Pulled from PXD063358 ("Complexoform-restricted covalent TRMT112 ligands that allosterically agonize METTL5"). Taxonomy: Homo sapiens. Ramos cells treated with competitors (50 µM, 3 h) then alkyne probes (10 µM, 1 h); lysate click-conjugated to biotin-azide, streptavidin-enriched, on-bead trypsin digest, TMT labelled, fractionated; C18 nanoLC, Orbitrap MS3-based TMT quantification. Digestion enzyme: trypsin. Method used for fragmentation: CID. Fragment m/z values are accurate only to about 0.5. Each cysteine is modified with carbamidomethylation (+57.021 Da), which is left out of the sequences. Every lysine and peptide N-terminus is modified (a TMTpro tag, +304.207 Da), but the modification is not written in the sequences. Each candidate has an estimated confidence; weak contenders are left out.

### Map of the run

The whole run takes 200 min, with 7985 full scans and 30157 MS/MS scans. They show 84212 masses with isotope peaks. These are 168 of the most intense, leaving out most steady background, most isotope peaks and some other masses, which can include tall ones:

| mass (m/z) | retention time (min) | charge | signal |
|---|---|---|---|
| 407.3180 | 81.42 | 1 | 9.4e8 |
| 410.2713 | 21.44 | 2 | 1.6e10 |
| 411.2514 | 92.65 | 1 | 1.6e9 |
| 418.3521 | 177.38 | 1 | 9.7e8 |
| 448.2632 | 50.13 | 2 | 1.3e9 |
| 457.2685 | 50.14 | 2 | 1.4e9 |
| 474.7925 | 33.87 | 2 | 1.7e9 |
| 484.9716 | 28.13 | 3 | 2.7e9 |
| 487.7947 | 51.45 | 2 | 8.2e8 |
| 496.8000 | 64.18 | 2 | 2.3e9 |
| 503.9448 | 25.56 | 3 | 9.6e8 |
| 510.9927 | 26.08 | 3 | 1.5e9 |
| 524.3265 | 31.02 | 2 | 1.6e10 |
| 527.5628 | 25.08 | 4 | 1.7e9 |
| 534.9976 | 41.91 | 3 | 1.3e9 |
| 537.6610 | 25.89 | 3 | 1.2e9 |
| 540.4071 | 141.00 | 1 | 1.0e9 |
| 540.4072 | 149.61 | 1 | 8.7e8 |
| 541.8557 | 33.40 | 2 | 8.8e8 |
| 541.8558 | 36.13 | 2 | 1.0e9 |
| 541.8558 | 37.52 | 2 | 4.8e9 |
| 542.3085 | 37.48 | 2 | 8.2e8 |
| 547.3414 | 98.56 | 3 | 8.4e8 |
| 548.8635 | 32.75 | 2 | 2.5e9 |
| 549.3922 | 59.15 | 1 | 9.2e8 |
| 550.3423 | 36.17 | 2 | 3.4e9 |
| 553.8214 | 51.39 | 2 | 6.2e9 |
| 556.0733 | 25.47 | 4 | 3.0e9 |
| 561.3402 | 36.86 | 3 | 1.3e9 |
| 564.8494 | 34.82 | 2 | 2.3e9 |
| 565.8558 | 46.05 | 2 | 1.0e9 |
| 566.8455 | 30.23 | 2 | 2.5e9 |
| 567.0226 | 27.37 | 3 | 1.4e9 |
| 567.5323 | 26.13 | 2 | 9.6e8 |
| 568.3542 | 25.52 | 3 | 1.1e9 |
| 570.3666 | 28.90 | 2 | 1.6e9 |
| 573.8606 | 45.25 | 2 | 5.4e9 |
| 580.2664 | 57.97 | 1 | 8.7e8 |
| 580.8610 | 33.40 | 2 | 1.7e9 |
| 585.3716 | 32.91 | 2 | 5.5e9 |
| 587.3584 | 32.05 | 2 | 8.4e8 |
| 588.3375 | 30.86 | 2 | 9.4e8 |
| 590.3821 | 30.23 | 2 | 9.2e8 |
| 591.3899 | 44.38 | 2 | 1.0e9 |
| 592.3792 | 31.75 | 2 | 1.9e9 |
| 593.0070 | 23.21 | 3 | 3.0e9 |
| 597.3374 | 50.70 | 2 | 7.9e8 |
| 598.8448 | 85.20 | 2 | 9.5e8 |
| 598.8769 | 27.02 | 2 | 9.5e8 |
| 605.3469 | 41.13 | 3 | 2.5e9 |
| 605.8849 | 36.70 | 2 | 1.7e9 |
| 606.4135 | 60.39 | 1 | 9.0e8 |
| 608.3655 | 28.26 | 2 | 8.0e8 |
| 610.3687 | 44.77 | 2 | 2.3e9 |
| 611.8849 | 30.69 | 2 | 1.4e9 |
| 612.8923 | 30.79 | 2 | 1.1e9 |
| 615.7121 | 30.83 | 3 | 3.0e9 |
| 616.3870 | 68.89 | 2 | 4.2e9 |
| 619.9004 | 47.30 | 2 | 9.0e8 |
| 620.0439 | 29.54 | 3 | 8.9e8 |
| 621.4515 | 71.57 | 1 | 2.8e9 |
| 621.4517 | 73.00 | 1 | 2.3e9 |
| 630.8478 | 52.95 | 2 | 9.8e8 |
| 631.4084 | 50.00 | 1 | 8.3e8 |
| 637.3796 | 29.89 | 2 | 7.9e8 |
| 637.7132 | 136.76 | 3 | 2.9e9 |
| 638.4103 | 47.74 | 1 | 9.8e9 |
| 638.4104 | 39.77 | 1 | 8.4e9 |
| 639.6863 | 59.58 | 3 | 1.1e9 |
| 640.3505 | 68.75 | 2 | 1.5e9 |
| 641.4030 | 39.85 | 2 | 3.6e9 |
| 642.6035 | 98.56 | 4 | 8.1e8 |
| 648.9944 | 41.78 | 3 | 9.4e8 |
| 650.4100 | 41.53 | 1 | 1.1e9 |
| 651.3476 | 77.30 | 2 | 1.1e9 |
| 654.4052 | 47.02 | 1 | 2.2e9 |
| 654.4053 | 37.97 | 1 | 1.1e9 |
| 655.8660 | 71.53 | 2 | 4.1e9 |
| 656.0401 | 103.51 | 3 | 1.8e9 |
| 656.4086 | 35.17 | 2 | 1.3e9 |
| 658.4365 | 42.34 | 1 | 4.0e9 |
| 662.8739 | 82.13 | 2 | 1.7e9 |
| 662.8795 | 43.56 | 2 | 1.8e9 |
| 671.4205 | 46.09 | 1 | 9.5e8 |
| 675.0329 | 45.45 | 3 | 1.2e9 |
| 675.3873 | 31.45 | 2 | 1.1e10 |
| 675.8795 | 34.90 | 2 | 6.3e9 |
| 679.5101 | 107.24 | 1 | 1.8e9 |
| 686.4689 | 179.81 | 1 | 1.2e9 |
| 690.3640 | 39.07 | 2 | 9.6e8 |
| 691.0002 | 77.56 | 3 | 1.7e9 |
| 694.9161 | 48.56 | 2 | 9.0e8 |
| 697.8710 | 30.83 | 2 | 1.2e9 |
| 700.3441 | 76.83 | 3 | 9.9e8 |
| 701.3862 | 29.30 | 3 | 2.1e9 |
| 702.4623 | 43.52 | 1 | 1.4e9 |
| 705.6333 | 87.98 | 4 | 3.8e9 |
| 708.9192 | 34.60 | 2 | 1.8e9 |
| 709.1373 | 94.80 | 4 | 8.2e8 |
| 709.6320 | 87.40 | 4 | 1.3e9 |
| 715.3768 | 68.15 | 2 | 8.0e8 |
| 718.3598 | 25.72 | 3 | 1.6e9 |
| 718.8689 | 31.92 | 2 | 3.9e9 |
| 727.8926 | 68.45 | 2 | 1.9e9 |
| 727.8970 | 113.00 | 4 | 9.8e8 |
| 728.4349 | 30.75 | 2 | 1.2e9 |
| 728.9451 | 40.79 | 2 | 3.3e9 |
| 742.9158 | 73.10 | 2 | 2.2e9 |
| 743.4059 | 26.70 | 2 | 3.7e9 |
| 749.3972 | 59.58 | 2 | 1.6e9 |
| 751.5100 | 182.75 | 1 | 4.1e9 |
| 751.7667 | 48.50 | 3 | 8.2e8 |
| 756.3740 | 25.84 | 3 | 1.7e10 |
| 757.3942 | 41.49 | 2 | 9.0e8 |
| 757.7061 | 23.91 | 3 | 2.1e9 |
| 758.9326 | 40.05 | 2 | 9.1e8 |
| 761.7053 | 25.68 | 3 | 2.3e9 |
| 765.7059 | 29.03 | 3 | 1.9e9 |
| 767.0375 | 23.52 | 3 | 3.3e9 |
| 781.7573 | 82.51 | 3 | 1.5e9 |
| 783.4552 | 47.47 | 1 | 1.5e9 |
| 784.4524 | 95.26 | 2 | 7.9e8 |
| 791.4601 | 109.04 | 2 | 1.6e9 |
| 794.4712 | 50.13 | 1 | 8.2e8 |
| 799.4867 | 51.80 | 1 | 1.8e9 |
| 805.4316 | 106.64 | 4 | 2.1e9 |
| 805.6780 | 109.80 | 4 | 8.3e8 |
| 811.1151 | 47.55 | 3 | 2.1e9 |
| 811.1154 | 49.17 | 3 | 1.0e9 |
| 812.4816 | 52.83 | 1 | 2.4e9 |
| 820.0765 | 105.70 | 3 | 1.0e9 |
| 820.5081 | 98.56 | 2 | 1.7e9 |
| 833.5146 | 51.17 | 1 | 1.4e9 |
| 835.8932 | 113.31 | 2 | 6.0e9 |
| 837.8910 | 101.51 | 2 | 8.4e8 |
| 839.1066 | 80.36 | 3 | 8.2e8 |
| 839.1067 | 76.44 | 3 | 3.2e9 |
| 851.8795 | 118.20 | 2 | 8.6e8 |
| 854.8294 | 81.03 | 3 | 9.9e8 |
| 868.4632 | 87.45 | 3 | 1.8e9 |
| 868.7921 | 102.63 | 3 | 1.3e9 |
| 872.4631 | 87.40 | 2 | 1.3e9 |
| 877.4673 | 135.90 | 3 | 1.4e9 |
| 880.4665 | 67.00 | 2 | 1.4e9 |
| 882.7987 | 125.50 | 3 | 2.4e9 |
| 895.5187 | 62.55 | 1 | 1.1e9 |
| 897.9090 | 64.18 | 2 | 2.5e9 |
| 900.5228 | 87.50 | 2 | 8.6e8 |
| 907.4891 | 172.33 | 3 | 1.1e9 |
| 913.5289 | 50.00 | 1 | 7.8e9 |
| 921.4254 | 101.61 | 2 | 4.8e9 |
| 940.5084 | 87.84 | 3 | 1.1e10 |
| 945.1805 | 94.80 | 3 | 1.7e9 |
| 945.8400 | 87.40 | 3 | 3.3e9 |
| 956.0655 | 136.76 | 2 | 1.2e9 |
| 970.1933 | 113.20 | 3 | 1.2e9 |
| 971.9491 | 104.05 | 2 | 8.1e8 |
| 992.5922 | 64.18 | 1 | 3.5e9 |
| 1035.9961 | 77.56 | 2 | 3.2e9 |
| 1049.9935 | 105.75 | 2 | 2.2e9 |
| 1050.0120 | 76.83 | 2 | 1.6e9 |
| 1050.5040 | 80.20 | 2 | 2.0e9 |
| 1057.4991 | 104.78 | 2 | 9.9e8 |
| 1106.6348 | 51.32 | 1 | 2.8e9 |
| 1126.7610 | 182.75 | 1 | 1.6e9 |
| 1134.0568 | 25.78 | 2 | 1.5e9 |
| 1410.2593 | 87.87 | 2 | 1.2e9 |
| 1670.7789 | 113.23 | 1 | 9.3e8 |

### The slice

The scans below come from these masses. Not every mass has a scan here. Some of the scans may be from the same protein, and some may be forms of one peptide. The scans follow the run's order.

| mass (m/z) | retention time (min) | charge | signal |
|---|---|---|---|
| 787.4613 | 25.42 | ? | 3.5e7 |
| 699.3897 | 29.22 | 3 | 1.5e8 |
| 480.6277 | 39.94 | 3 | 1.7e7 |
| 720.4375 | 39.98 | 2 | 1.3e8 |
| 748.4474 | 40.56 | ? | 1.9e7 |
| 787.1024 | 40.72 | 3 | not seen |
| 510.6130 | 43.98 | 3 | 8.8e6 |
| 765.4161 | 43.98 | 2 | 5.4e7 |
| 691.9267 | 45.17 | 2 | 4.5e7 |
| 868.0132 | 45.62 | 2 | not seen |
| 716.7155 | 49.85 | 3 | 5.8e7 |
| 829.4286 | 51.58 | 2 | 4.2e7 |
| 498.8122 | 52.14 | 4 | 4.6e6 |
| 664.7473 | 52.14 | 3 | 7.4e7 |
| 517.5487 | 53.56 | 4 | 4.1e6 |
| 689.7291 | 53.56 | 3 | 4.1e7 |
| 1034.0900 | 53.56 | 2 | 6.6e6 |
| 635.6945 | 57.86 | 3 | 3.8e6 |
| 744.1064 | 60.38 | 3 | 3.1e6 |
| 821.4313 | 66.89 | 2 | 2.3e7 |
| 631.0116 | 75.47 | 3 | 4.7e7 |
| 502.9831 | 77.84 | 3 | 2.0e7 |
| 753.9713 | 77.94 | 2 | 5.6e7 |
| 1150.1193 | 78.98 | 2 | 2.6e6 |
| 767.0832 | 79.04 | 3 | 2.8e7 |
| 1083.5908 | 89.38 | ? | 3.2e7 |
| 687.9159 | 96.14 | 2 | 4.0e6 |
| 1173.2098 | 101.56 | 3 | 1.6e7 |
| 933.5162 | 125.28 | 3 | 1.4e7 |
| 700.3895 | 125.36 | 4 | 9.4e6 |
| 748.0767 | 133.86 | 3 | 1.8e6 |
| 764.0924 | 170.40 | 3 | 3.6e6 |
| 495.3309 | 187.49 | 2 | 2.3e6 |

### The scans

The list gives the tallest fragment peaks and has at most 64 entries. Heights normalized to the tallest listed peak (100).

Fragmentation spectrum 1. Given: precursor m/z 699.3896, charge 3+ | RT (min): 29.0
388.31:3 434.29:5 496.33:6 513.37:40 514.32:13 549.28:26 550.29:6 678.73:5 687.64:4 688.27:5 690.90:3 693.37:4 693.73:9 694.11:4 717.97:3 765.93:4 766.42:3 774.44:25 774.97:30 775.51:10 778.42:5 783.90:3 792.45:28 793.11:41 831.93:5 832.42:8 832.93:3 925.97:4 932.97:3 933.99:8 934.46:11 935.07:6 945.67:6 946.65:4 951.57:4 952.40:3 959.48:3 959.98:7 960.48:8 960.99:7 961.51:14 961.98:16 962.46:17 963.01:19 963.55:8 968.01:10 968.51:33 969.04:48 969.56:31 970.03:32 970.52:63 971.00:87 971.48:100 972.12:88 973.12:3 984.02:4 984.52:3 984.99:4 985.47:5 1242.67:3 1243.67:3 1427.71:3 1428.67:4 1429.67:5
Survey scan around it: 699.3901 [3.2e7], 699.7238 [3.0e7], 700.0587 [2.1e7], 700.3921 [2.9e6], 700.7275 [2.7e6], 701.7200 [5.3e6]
Peaks accounted for:
* 513.37 = y5+
* 945.67 = y6+ +K
* 774.44 = y12++
* 434.29 = b1+ +E
* 549.28 = b2+ +D
* 951.57 = b6+
* 792.45 = b9++ +SLK
* 925.97 = b12++ +PGL
* 961.98 = b13++ +A
* 496.33 = y5-NH3+
* 934.46 = b6-NH3+
* 693.73 = precursor-H2O+++
* 514.32 = y5+ iso1
* 550.29 = b2+ iso1
* 946.65 = y6+ iso1
Candidates, best first:
1. EDNSSNSLKPGLAR | 99%

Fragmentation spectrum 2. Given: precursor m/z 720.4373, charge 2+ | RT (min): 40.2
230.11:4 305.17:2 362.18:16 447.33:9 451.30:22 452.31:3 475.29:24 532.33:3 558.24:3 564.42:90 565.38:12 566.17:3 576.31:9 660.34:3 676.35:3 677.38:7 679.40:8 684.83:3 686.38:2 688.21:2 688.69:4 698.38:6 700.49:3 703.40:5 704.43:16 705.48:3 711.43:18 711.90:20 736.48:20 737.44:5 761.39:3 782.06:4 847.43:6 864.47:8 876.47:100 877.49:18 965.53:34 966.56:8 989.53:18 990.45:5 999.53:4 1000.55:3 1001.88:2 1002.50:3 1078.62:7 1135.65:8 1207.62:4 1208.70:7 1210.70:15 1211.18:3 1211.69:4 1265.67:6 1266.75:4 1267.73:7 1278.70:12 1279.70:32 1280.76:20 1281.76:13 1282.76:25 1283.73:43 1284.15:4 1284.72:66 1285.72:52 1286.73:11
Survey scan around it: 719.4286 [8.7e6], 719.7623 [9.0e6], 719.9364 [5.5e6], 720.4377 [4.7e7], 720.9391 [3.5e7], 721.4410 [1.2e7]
Peaks accounted for:
* 451.30 = y1+ +K
* 564.42 = y2+ +L
* 679.40 = y3+ +D
* 736.48 = y4+ +G
* 864.47 = y5+ +Q
* 965.53 = y6+ +T
* 1078.62 = y7+ +I
* 362.18 = b1+ +G
* 475.29 = b2+ +I
* 576.31 = b3+ +T
* 704.43 = b4+ +Q
* 761.39 = b5+ +G
* 876.47 = b6+ +D
* 989.53 = b7+ +L
* 847.43 = y5-NH3+
* 558.24 = b3-H2O+
* 686.38 = b4-H2O+
* 447.33 = a2+
* 711.43 = precursor-H2O++
* 452.31 = y1+ iso1
* 565.38 = y2+ iso1
* 705.48 = b4+ iso1
* 737.44 = y4+ iso1
* 877.49 = b6+ iso1
* 966.56 = y6+ iso1
* 990.45 = b7+ iso1
Candidates, best first:
1. GITQGDLK | 99%

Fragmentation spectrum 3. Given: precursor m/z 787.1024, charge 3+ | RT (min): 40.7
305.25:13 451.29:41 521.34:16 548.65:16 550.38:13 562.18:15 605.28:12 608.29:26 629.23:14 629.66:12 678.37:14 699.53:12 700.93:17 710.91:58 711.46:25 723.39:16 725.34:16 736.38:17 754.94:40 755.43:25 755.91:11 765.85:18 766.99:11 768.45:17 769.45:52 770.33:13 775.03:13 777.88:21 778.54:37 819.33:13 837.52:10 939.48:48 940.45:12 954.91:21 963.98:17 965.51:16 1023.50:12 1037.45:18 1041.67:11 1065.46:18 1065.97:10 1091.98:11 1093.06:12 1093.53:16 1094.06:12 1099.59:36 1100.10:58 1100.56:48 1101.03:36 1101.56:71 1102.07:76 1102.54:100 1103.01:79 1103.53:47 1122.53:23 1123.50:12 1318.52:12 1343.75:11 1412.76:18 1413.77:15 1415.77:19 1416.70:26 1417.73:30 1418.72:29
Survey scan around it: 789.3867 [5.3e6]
Peaks accounted for:
* 451.29 = y1+ +K
* 1041.67 = y4+ +SAK
* 521.34 = y4++
* 629.66 = y6++ +SE
* 710.91 = y7++ +Y
* 768.45 = y8++ +D
* 963.98 = y11++ +EYV
* 562.18 = b2+ +QE
* 725.34 = b3+ +Y
* 939.48 = b5+ +VD
* 1102.54 = b6+ +Y
* 1318.52 = b8+ +SE
* 940.45 = b5+ iso1
Candidates, best first:
1. QEYVDYSESAKK | 99%

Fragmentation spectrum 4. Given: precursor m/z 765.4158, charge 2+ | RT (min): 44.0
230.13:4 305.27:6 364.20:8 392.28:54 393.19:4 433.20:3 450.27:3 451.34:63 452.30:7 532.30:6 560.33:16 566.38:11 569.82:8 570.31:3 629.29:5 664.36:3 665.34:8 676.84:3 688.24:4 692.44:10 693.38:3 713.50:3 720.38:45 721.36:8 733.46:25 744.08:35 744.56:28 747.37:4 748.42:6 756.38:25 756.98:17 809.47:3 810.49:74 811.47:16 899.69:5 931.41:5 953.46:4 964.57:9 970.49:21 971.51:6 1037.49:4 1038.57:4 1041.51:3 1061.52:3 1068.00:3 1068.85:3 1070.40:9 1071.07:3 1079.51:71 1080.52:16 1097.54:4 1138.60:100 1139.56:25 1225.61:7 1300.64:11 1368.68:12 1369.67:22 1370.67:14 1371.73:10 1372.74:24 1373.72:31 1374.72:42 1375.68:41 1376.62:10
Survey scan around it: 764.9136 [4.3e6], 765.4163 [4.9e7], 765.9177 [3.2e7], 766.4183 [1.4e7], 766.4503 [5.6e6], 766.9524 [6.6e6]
Peaks accounted for:
* 451.34 = y1+ +K
* 566.38 = y2+ +D
* 713.50 = y3+ +F
* 810.49 = y4+ +P
* 970.49 = y5+ +C
* 1041.51 = y6+ +A
* 1138.60 = y7+ +P
* 569.82 = y7++
* 392.28 = b1+ +S
* 560.33 = b3+ +PA
* 720.38 = b4+ +C
* 964.57 = b6+ +PF
* 1079.51 = b7+ +D
* 953.46 = y5-NH3+
* 1061.52 = b7-H2O+
* 364.20 = a1+
* 532.30 = a3+
* 692.44 = a4+
* 756.38 = precursor-H2O++
* 393.19 = b1+ iso1
* 452.30 = y1+ iso1
* 721.36 = b4+ iso1
* 811.47 = y4+ iso1
* 971.51 = y5+ iso1
* 1080.52 = b7+ iso1
* 1139.56 = y7+ iso1
Candidates, best first:
1. SPACPFDK | 99%

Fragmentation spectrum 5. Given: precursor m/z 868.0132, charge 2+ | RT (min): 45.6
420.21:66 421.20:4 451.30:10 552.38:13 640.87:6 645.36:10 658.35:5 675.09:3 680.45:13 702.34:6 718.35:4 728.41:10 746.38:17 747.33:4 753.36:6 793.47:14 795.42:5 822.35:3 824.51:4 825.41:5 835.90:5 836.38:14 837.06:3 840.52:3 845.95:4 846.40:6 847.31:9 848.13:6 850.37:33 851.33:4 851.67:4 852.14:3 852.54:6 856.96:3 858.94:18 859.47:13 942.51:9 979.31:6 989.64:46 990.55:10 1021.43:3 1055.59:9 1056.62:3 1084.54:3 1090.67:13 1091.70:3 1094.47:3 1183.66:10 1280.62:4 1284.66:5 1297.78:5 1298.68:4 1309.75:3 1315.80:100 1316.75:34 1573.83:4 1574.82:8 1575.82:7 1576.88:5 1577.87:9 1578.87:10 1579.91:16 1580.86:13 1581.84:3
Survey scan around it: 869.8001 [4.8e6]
Peaks accounted for:
* 451.30 = y1+ +K
* 552.38 = y2+ +T
* 680.45 = y3+ +Q
* 793.47 = y4+ +L
* 989.64 = y6+ +PV
* 1090.67 = y7+ +T
* 1315.80 = y9+ +PQ
* 658.35 = y9++
* 420.21 = b1+ +D
* 645.36 = b3+ +PQ
* 746.38 = b4+ +T
* 942.51 = b6+ +PV
* 1055.59 = b7+ +L
* 1183.66 = b8+ +Q
* 1284.66 = b9+ +T
* 1297.78 = y9-H2O+
* 728.41 = b4-H2O+
* 825.41 = b5-H2O+
* 718.35 = a4+
* 858.94 = precursor-H2O++
* 421.20 = b1+ iso1
* 747.33 = b4+ iso1
* 990.55 = y6+ iso1
* 1056.62 = b7+ iso1
* 1091.70 = y7+ iso1
* 1316.75 = y9+ iso1
Candidates, best first:
1. DPQTPVLQTK | 99%

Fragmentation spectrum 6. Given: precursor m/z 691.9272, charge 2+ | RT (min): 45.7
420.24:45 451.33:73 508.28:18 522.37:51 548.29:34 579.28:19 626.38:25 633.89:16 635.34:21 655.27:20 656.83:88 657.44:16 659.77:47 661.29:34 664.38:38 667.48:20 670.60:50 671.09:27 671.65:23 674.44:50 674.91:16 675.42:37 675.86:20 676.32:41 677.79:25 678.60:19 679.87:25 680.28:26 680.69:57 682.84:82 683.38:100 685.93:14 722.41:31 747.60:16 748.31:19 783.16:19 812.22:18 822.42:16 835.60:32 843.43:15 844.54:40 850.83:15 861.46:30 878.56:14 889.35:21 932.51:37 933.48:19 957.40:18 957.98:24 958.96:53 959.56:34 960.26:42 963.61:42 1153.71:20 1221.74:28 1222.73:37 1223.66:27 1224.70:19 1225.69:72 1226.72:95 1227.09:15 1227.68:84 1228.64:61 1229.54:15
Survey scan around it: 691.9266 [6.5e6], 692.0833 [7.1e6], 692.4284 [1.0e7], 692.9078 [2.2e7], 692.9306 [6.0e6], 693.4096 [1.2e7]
Peaks accounted for:
* 451.33 = y1+ +K
* 522.37 = y2+ +A
* 635.34 = y3+ +I
* 722.41 = y4+ +S
* 835.60 = y5+ +L
* 963.61 = y6+ +Q
* 420.24 = b1+ +D
* 548.29 = b2+ +Q
* 661.29 = b3+ +L
* 748.31 = b4+ +S
* 861.46 = b5+ +I
* 932.51 = b6+ +A
* 843.43 = b5-H2O+
* 682.84 = precursor-H2O++
* 933.48 = b6+ iso1
Candidates, best first:
1. DQLSIAK | 99%

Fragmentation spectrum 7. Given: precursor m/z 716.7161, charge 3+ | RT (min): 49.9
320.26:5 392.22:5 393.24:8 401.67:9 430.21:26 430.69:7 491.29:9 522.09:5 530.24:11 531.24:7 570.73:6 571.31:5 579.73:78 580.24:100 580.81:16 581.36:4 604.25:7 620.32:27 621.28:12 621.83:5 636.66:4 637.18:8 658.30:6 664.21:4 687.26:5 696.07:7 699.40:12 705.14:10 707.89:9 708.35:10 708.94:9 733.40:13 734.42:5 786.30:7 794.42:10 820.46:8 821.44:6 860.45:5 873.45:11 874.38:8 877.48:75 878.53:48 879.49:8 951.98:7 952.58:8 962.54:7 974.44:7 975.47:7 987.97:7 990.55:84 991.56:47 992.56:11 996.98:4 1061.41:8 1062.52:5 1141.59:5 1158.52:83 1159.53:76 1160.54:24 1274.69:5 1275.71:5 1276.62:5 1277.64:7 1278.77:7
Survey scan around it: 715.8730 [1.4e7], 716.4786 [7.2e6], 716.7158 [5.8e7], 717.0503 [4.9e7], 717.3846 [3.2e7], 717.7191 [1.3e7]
Peaks accounted for:
* 393.24 = y3+ +FAR
* 530.24 = y4+ +H
* 658.30 = y5+ +Q
* 786.30 = y6+ +Q
* 873.45 = y7+ +S
* 974.44 = y8+ +T
* 1061.41 = y9+ +S
* 1158.52 = y10+ +P
* 580.24 = y10++
* 708.35 = y13++ +SGL
* 392.22 = b1+ +S
* 491.29 = b2+ +V
* 620.32 = b3+ +E
* 733.40 = b4+ +L
* 820.46 = b5+ +S
* 877.48 = b6+ +G
* 990.55 = b7+ +L
* 1275.71 = b10+ +PST
* 951.98 = b15++
* 699.40 = y13-H2O++
* 962.54 = a7+
* 621.28 = b3+ iso1
* 734.42 = b4+ iso1
* 874.38 = y7+ iso1
* 991.56 = b7+ iso1
* 1062.52 = y9+ iso1
* 1159.53 = y10+ iso1
* 1276.62 = b10+ iso1
Candidates, best first:
1. SVELSGLPSTSQQHFAR | 99%

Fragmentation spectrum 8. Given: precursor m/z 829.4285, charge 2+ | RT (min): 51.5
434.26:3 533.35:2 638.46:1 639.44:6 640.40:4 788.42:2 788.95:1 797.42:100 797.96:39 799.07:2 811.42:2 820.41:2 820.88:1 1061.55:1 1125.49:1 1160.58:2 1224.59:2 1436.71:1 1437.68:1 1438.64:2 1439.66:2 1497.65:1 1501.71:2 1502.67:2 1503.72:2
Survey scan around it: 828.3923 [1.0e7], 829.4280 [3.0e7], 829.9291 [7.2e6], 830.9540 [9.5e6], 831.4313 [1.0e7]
Peaks accounted for:
* 1224.59 = y11+
* 434.26 = b1+ +E
* 533.35 = b2+ +V
* 820.41 = precursor-H2O++
Candidates, best first:
1. EVSNFTM(ox)GSPLR | 60%

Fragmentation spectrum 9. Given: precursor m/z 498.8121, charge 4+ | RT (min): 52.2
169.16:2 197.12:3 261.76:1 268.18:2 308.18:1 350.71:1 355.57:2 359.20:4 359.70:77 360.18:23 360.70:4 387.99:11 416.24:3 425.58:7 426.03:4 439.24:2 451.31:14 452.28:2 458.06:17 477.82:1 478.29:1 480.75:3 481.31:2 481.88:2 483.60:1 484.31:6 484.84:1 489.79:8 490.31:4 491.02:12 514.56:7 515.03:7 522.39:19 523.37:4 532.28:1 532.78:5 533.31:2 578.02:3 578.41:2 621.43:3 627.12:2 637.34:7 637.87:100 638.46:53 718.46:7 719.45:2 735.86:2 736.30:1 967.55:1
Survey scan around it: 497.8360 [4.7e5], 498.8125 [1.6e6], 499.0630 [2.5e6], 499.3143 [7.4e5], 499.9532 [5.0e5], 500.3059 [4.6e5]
Peaks accounted for:
* 451.31 = y1+ +K
* 522.39 = y2+ +A
* 621.43 = y3+ +V
* 718.46 = y4+ +P
* 359.70 = y4++
* 416.24 = y5++ +I
* 484.31 = b3++ +DKD
* 532.78 = b4++ +P
* 637.87 = b6++ +PI
* 452.28 = y1+ iso1
* 523.37 = y2+ iso1
* 719.45 = y4+ iso1
Candidates, best first:
1. DKDPPIPVAK | 99%

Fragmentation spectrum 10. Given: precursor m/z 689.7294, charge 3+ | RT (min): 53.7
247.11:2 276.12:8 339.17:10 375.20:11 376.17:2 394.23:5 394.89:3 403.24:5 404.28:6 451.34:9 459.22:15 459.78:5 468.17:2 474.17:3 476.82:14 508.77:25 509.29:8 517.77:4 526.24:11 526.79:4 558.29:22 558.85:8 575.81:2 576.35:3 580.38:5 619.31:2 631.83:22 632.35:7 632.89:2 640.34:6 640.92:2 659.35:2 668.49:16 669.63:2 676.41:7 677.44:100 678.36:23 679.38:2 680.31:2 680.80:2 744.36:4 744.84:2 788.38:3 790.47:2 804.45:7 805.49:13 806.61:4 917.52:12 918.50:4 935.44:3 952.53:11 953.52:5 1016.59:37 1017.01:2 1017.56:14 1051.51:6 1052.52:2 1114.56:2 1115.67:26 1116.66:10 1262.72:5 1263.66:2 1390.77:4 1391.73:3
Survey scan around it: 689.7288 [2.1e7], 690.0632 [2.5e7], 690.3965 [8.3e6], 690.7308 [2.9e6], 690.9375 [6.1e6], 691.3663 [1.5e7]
Peaks accounted for:
* 451.34 = y1+ +K
* 580.38 = y2+ +E
* 677.44 = y3+ +P
* 805.49 = y4+ +Q
* 952.53 = y5+ +M(ox)
* 476.82 = y5++
* 1051.51 = y6+ +V
* 526.24 = y6++
* 575.81 = y7++ +V
* 404.28 = b1+ +V
* 619.31 = b3+ +SQ
* 676.41 = b4+ +G
* 804.45 = b5+ +Q
* 917.52 = b6+ +L
* 459.22 = b6++
* 1016.59 = b7+ +V
* 508.77 = b7++
* 1115.67 = b8+ +V
* 558.29 = b8++
* 1262.72 = b9+ +M(ox)
* 631.83 = b9++
* 1390.77 = b10+ +Q
* 744.36 = b11++ +P
* 339.17 = y3++ or b4++
* 678.36 = y3+ iso1
* 806.61 = y4+ iso1
* 918.50 = b6+ iso1
* 953.52 = y5+ iso1
* 1052.52 = y6+ iso1
* 1116.66 = b8+ iso1
Candidates, best first:
1. VSQGQLVVM(ox)QPEK | 99%

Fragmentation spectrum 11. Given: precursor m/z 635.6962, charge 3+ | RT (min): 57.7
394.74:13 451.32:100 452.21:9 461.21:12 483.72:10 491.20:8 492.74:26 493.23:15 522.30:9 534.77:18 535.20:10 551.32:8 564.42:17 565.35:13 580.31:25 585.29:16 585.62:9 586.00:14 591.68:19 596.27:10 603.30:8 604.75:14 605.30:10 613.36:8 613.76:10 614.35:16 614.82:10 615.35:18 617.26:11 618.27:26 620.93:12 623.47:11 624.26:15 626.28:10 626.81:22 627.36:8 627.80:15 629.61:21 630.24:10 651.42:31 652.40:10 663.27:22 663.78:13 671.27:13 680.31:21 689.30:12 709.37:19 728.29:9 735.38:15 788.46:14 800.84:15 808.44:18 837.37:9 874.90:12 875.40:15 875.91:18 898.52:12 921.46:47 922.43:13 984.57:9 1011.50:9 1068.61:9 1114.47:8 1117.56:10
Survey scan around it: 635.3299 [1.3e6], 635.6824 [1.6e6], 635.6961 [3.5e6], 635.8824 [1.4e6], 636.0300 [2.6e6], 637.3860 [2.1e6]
Peaks accounted for:
* 451.32 = y1+ +K
* 564.42 = y2+ +I
* 651.42 = y3+ +S
* 788.46 = y4+ +H
* 984.57 = y6+ +PV
* 492.74 = y6++
* 613.36 = y8++ +QL
* 491.20 = y10+++ +MD
* 680.31 = b3+ +EMD
* 808.44 = b4+ +Q
* 921.46 = b5+ +L
* 461.21 = b5++
* 1117.56 = b7+ +PV
* 671.27 = b9++ or y9++
* 452.21 = y1+ iso1
* 652.40 = y3+ iso1
* 922.43 = b5+ iso1
Candidates, best first:
1. EMDQLPVHSIK | 95%

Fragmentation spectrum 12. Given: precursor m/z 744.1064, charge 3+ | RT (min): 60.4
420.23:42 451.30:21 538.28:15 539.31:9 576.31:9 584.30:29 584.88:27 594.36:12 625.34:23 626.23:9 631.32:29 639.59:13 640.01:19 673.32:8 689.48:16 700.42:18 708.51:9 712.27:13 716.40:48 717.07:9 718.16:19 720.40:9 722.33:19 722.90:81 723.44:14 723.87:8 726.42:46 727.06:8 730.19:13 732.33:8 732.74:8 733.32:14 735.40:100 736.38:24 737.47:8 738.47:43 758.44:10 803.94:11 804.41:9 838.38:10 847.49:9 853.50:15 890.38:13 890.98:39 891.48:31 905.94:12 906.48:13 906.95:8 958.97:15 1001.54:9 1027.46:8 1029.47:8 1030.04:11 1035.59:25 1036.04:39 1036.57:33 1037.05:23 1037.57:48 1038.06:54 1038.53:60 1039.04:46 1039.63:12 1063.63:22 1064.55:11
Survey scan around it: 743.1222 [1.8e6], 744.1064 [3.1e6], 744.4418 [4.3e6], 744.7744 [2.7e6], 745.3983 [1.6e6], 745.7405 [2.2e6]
Peaks accounted for:
* 451.30 = y1+ +K
* 538.28 = y2+ +S
* 625.34 = y3+ +S
* 738.47 = y4+ +L
* 853.50 = y5+ +D
* 1063.63 = y7+ +PL
* 905.94 = y11++
* 420.23 = b1+ +D
* 735.40 = b4+ +VTD
* 584.30 = b5++ +K
* 689.48 = b7++ +PL
* 803.94 = b9++ +DL
* 890.98 = b11++ +SS
* 626.23 = y3+ iso1
* 736.38 = b4+ iso1
* 1064.55 = y7+ iso1
Candidates, best first:
1. DVTDKPLDLSSK | 99%

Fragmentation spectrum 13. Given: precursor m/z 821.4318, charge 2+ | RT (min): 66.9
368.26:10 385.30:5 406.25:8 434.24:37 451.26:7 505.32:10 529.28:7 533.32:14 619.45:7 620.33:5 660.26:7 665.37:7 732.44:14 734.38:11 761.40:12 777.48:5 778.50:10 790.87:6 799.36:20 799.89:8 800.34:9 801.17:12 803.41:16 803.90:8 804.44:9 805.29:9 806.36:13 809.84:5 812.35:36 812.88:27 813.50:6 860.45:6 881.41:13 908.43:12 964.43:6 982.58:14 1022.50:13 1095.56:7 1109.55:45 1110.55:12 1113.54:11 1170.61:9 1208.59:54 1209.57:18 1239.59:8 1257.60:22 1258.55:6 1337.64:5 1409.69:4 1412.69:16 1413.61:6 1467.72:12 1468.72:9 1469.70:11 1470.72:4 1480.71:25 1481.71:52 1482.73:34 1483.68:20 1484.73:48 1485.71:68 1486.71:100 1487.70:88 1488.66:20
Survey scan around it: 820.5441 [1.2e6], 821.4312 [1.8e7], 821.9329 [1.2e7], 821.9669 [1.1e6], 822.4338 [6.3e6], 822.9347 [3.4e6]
Peaks accounted for:
* 385.30 = y3+ +PLR
* 529.28 = y5+ +GS
* 660.26 = y6+ +M
* 761.40 = y7+ +T
* 908.43 = y8+ +F
* 1022.50 = y9+ +N
* 1109.55 = y10+ +S
* 1208.59 = y11+ +V
* 434.24 = b1+ +E
* 533.32 = b2+ +V
* 620.33 = b3+ +S
* 734.38 = b4+ +N
* 881.41 = b5+ +F
* 982.58 = b6+ +T
* 1113.54 = b7+ +M
* 1170.61 = b8+ +G
* 1257.60 = b9+ +S
* 1467.72 = b11+ +PL
* 368.26 = y3-NH3+
* 964.43 = b6-H2O+
* 1095.56 = b7-H2O+
* 1239.59 = b9-H2O+
* 1337.64 = b10-NH3+
* 406.25 = a1+
* 505.32 = a2+
* 812.35 = precursor-H2O++
* 1110.55 = y10+ iso1
* 1209.57 = y11+ iso1
* 1258.55 = b9+ iso1
* 1468.72 = b11+ iso1
Candidates, best first:
1. EVSNFTMGSPLR | 99%

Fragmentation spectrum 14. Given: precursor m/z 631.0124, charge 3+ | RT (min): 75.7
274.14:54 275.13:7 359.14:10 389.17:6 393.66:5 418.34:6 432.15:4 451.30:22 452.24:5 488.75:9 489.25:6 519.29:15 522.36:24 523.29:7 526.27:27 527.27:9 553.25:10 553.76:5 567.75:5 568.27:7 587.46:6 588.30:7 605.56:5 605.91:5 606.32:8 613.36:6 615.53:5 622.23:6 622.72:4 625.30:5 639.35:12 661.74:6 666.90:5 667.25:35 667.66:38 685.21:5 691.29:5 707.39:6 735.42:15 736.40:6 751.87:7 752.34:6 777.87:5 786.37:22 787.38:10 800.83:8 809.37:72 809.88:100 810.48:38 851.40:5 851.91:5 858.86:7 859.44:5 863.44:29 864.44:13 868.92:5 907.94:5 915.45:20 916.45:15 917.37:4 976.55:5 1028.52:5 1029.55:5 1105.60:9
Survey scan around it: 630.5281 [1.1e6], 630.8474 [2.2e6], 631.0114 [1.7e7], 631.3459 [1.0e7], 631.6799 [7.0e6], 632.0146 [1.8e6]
Peaks accounted for:
* 274.14 = y2+ +VR
* 389.17 = y3+ +D
* 526.27 = y4+ +H
* 639.35 = y5+ +I
* 786.37 = y6+ +F
* 393.66 = y6++
* 915.45 = y7+ +E
* 1028.52 = y8+ +L
* 418.34 = b1+ +L
* 519.29 = b2+ +T
* 606.32 = b3+ +S
* 735.42 = b4+ +E
* 863.44 = b5+ +Q
* 976.55 = b6+ +L
* 488.75 = b6++
* 1105.60 = b7+ +E
* 553.25 = b7++
* 751.87 = b10++ +FIH
* 809.88 = b11++ +D
* 588.30 = b3-H2O+
* 707.39 = a4+
* 527.27 = y4+ iso1
* 736.40 = b4+ iso1
* 787.38 = y6+ iso1
* 864.44 = b5+ iso1
* 916.45 = y7+ iso1
Candidates, best first:
1. LTSEQLEFIHDVR | 99%

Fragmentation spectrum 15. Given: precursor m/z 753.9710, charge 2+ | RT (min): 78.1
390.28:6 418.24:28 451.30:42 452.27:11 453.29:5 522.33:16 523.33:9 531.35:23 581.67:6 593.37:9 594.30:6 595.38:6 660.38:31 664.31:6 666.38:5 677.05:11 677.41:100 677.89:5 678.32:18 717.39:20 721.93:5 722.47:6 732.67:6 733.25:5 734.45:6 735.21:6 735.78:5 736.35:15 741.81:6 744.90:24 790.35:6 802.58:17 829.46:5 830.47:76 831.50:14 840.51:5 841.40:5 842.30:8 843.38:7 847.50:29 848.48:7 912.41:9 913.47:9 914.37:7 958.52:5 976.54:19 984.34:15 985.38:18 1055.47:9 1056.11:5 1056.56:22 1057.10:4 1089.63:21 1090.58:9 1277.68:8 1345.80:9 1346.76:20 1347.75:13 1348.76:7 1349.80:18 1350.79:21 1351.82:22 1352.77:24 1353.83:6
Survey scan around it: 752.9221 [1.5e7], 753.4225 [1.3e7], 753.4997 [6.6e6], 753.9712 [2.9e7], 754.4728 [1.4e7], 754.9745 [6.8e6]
Peaks accounted for:
* 451.30 = y1+ +K
* 677.41 = y3+ +PE
* 790.35 = y4+ +L
* 847.50 = y5+ +G
* 976.54 = y6+ +E
* 1089.63 = y7+ +I
* 418.24 = b1+ +L
* 531.35 = b2+ +I
* 660.38 = b3+ +E
* 717.39 = b4+ +G
* 830.47 = b5+ +L
* 1056.56 = b7+ +PE
* 829.46 = y5-H2O+
* 958.52 = y6-H2O+
* 390.28 = a1+
* 744.90 = precursor-H2O++
* 452.27 = y1+ iso1
* 831.50 = b5+ iso1
* 848.48 = y5+ iso1
* 1090.58 = y7+ iso1
Candidates, best first:
1. LIEGLPEK | 99%

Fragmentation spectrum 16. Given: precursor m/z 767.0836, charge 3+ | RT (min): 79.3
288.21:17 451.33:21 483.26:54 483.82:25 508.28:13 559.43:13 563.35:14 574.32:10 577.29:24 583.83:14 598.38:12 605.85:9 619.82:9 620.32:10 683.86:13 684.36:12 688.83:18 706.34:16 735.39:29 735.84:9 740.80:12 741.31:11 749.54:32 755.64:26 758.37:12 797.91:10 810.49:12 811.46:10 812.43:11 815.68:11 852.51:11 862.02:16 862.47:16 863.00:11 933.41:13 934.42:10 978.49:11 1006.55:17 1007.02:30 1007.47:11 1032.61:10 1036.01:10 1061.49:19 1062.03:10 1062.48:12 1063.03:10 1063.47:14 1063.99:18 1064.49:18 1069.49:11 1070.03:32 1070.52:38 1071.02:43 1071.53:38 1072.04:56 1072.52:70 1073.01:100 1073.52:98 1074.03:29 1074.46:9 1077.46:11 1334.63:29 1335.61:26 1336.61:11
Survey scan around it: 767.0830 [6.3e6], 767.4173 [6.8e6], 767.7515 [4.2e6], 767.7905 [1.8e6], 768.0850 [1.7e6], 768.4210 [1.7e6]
Peaks accounted for:
* 288.21 = y2+ +IR
* 577.29 = y4+ +CE
* 706.34 = y5+ +E
* 933.41 = y7+ +NL
* 1061.49 = y8+ +Q
* 1334.63 = y10+ +CI
* 483.26 = b3++ +KLD
* 563.35 = b4++ +C
* 619.82 = b5++ +I
* 683.86 = b6++ +Q
* 740.80 = b7++ +N
* 797.91 = b8++ +L
* 862.47 = b9++ +E
* 1007.02 = b11++ +CE
* 1063.47 = b12++ +I
* 1335.61 = y10+ iso1
Candidates, best first:
1. KLDCIQNLECEIR | 99%

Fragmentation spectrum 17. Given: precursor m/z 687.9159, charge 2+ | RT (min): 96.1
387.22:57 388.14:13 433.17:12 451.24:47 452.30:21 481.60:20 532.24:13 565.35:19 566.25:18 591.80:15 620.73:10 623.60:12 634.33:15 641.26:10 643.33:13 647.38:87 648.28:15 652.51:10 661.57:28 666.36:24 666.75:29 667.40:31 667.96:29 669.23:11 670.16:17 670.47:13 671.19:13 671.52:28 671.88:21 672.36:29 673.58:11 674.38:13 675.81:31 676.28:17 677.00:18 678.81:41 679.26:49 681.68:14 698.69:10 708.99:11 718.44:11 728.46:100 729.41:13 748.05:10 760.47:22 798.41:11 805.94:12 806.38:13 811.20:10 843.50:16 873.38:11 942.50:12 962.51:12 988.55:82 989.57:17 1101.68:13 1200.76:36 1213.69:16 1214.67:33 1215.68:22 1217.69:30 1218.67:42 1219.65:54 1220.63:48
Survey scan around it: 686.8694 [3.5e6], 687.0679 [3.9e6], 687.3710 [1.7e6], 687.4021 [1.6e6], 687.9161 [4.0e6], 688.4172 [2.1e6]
Peaks accounted for:
* 387.22 = y3+ +LVR
* 728.46 = y6+ +LID
* 843.50 = y7+ +D
* 942.50 = y8+ +V
* 433.17 = b1+ +Q
* 532.24 = b2+ +V
* 647.38 = b3+ +D
* 760.47 = b4+ +L
* 988.55 = b6+ +ID
* 1101.68 = b7+ +L
* 1200.76 = b8+ +V
* 679.26 = precursor-H2O++
* 388.14 = y3+ iso1
* 648.28 = b3+ iso1
* 729.41 = y6+ iso1
* 989.57 = b6+ iso1
Candidates, best first:
1. QVDLIDLVR | 99%

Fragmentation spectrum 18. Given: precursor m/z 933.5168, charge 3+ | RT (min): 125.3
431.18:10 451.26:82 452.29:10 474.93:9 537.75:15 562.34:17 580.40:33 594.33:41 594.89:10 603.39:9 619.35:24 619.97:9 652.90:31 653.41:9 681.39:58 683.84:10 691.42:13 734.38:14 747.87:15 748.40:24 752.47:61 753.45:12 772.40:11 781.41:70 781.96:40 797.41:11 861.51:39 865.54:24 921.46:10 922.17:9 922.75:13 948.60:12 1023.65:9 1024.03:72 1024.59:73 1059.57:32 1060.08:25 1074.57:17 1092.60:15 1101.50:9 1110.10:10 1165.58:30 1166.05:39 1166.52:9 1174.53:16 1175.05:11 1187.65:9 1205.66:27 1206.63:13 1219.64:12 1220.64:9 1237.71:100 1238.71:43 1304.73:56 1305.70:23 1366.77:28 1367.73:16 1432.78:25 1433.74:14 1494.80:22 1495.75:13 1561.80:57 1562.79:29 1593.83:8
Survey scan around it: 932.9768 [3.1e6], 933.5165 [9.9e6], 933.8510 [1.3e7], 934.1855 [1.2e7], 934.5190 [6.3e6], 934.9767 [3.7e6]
Peaks accounted for:
* 451.26 = y1+ +K
* 580.40 = y2+ +E
* 681.39 = y3+ +T
* 752.47 = y4+ +A
* 865.54 = y5+ +L
* 1237.71 = y8+ +PFQ
* 619.35 = y8++
* 1366.77 = y9+ +E
* 683.84 = y9++
* 1494.80 = y10+ +Q
* 747.87 = y10++
* 1593.83 = y11+ +V
* 797.41 = y11++
* 562.34 = b3+ +SVA
* 691.42 = b4+ +E
* 748.40 = b5+ +G
* 861.51 = b6+ +L
* 948.60 = b7+ +S
* 474.93 = b7++
* 1092.60 = b9+ +GS
* 1205.66 = b10+ +L
* 603.39 = b10++
* 1304.73 = b11+ +V
* 652.90 = b11++
* 1432.78 = b12+ +Q
* 1561.80 = b13+ +E
* 781.41 = b13++
* 1024.03 = b17++
* 1059.57 = b18++ +A
* 1174.53 = b20++ +TE
* 734.38 = y4-H2O+
* 1074.57 = b9-H2O+
* 1187.65 = b10-H2O+
* 594.33 = b10-H2O++
* 772.40 = b13-H2O++
* 1165.58 = b20-H2O++
* 1110.10 = b19++ or y18-H2O++
* 452.29 = y1+ iso1
* 753.45 = y4+ iso1
* 1206.63 = b10+ iso1
* 1238.71 = y8+ iso1
* 1305.70 = b11+ iso1
* 1367.73 = y9+ iso1
* 1433.74 = b12+ iso1
* 1495.75 = y10+ iso1
* 1562.79 = b13+ iso1
Candidates, best first:
1. SVAEGLSGSLVQEPFQLATEK | 99%

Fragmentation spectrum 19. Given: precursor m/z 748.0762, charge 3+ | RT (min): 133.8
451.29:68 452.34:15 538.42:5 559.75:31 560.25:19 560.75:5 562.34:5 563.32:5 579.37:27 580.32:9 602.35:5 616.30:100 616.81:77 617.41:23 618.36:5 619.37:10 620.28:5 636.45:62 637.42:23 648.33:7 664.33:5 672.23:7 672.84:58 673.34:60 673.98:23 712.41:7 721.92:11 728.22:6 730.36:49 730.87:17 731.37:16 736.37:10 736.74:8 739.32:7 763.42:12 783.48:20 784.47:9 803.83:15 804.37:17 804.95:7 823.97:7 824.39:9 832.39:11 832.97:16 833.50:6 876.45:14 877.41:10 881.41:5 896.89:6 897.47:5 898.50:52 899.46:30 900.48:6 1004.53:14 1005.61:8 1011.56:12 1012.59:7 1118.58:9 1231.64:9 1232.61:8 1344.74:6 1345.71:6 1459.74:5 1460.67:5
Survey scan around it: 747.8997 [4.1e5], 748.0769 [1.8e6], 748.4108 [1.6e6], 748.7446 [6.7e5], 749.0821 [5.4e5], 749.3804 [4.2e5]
Peaks accounted for:
* 451.29 = y1+ +K
* 579.37 = y2+ +Q
* 636.45 = y3+ +G
* 783.48 = y4+ +F
* 898.50 = y5+ +D
* 1011.56 = y6+ +I
* 563.32 = y7++ +L
* 648.33 = b3+ +DDL
* 763.42 = b4+ +D
* 876.45 = b5+ +L
* 1004.53 = b6+ +Q
* 1118.58 = b7+ +N
* 559.75 = b7++
* 1231.64 = b8+ +L
* 616.30 = b8++
* 1344.74 = b9+ +I
* 673.34 = b9++
* 1459.74 = b10+ +D
* 730.36 = b10++
* 804.37 = b11++ +F
* 832.39 = b12++ +G
* 562.34 = y2-NH3+
* 619.37 = y3-NH3+
* 881.41 = y5-NH3+
* 452.34 = y1+ iso1
* 580.32 = y2+ iso1
* 637.42 = y3+ iso1
* 784.47 = y4+ iso1
* 899.46 = y5+ iso1
* 1005.61 = b6+ iso1
* 1012.59 = y6+ iso1
* 1232.61 = b8+ iso1
* 1345.71 = b9+ iso1
* 1460.67 = b10+ iso1
Candidates, best first:
1. DDLDLQNLIDFGQK | 99%

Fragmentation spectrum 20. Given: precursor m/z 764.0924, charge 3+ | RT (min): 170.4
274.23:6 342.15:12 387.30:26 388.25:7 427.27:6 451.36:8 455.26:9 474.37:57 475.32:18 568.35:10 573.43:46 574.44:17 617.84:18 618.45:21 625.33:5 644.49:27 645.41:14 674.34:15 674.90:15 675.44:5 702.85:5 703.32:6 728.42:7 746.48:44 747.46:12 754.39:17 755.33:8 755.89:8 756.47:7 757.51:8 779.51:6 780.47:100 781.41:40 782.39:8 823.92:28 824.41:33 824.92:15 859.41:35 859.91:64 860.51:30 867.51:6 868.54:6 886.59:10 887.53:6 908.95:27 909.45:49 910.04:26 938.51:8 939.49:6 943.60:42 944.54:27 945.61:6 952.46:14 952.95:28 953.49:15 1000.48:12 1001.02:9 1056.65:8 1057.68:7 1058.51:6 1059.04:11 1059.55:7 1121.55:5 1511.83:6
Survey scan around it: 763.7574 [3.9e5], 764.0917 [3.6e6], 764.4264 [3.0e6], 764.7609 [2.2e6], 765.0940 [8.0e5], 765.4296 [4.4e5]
Peaks accounted for:
* 274.23 = y2+ +VR
* 387.30 = y3+ +I
* 474.37 = y4+ +S
* 573.43 = y5+ +V
* 644.49 = y6+ +A
* 757.51 = y7+ +I
* 886.59 = y8+ +E
* 943.60 = y9+ +G
* 1056.65 = y10+ +L
* 755.89 = y14++
* 780.47 = b4+
* 1121.55 = b7+ +PED
* 617.84 = b8++ +I
* 674.34 = b9++ +L
* 702.85 = b10++ +G
* 824.41 = b12++ +EI
* 859.91 = b13++ +A
* 909.45 = b14++ +V
* 952.95 = b15++ +S
* 1059.04 = b17++ +IV
* 868.54 = y8-H2O+
* 388.25 = y3+ iso1
* 475.32 = y4+ iso1
* 574.44 = y5+ iso1
* 645.41 = y6+ iso1
* 781.41 = b4+ iso1
* 887.53 = y8+ iso1
* 944.54 = y9+ iso1
Candidates, best first:
1. NM(ox)TIPEDILGEIAVSIVR | 98%

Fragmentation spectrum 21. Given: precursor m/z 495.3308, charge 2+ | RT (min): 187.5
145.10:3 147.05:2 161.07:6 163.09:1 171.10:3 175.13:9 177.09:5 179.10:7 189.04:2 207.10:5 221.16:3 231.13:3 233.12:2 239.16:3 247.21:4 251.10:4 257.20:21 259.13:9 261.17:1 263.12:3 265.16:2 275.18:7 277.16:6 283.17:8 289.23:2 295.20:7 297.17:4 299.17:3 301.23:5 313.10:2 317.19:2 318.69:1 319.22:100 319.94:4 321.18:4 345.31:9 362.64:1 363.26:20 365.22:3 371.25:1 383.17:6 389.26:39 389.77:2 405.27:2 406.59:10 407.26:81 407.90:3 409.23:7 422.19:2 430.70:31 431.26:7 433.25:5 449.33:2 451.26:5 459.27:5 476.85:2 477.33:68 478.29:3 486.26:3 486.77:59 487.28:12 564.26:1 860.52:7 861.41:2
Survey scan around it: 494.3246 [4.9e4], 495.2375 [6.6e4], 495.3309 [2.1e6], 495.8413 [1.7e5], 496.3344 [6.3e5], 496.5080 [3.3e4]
Peaks accounted for: nothing assigned
Candidates, best first: unknown

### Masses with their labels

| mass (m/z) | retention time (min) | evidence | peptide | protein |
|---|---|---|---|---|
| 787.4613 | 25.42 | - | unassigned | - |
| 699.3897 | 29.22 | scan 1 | EDNSSNSLKPGLAR | BACH2 |
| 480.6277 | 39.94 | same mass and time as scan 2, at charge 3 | GITQGDLK | BACH2 |
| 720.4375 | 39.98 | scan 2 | GITQGDLK | BACH2 |
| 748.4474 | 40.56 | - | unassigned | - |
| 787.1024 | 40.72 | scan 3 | QEYVDYSESAKK | DKC1 |
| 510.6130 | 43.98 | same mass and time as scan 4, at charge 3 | SPACPFDK | BACH2 |
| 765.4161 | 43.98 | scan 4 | SPACPFDK | BACH2 |
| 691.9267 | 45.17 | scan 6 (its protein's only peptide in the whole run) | DQLSIAK | INPP5K (rests on one peptide) |
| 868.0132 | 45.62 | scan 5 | DPQTPVLQTK | TPX2 |
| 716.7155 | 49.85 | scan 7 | SVELSGLPSTSQQHFAR | BACH2 |
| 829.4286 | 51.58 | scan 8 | EVSNFTM(ox)GSPLR (uncertain) | BACH2, if the peptide is right |
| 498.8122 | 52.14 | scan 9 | DKDPPIPVAK | PDIA4 |
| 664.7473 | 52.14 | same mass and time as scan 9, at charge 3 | DKDPPIPVAK | PDIA4 |
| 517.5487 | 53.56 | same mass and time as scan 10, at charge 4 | VSQGQLVVM(ox)QPEK | PDIA4 |
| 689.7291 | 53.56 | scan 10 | VSQGQLVVM(ox)QPEK | PDIA4 |
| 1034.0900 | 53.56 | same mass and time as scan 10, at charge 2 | VSQGQLVVM(ox)QPEK | PDIA4 |
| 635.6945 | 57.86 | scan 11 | EMDQLPVHSIK | GTF3C4 |
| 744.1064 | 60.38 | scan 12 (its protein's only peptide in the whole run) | DVTDKPLDLSSK | BCOR (rests on one peptide) |
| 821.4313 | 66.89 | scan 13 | EVSNFTMGSPLR | BACH2 |
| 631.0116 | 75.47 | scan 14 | LTSEQLEFIHDVR | BACH2 |
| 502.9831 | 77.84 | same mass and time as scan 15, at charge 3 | LIEGLPEK | MRPL37 |
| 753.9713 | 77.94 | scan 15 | LIEGLPEK | MRPL37 |
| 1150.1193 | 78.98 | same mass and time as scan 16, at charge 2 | KLDCIQNLECEIR | BACH2 |
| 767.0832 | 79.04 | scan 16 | KLDCIQNLECEIR | BACH2 |
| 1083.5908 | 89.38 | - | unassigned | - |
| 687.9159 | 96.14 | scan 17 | QVDLIDLVR | GTF3C4 |
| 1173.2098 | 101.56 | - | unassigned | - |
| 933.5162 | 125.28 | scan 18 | SVAEGLSGSLVQEPFQLATEK | TPX2 |
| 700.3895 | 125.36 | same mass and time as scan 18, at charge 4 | SVAEGLSGSLVQEPFQLATEK | TPX2 |
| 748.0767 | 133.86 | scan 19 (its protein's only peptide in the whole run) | DDLDLQNLIDFGQK | TSPAN33 (rests on one peptide) |
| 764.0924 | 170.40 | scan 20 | NM(ox)TIPEDILGEIAVSIVR | MAP2K3 |
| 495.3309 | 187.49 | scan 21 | unassigned | - |

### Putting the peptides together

- Scans 1, 2, 4, 7, 13, 14 and 16: 7 peptides of Transcription regulator protein BACH2 (BACH2, Q9BYV9). These scans cover residues 259-272, 350-382, 401-412, 639-651 and 667-679 of its 841 residues. Scan 8 may belong here too.
- Scans 5 and 18: 2 peptides of Targeting protein for Xklp2 (TPX2, Q9ULW0). These scans cover residues 366-375 and 646-666 of its 747 residues.
- Scans 9 and 10: 2 peptides of Protein disulfide-isomerase A4 (PDIA4, P13667). These scans cover residues 110-119 and 350-362 of its 645 residues.
- Scans 11 and 17: 2 peptides of General transcription factor 3C polypeptide 4 (GTF3C4, Q9UKN8). These scans cover residues 365-375 and 536-544 of its 822 residues.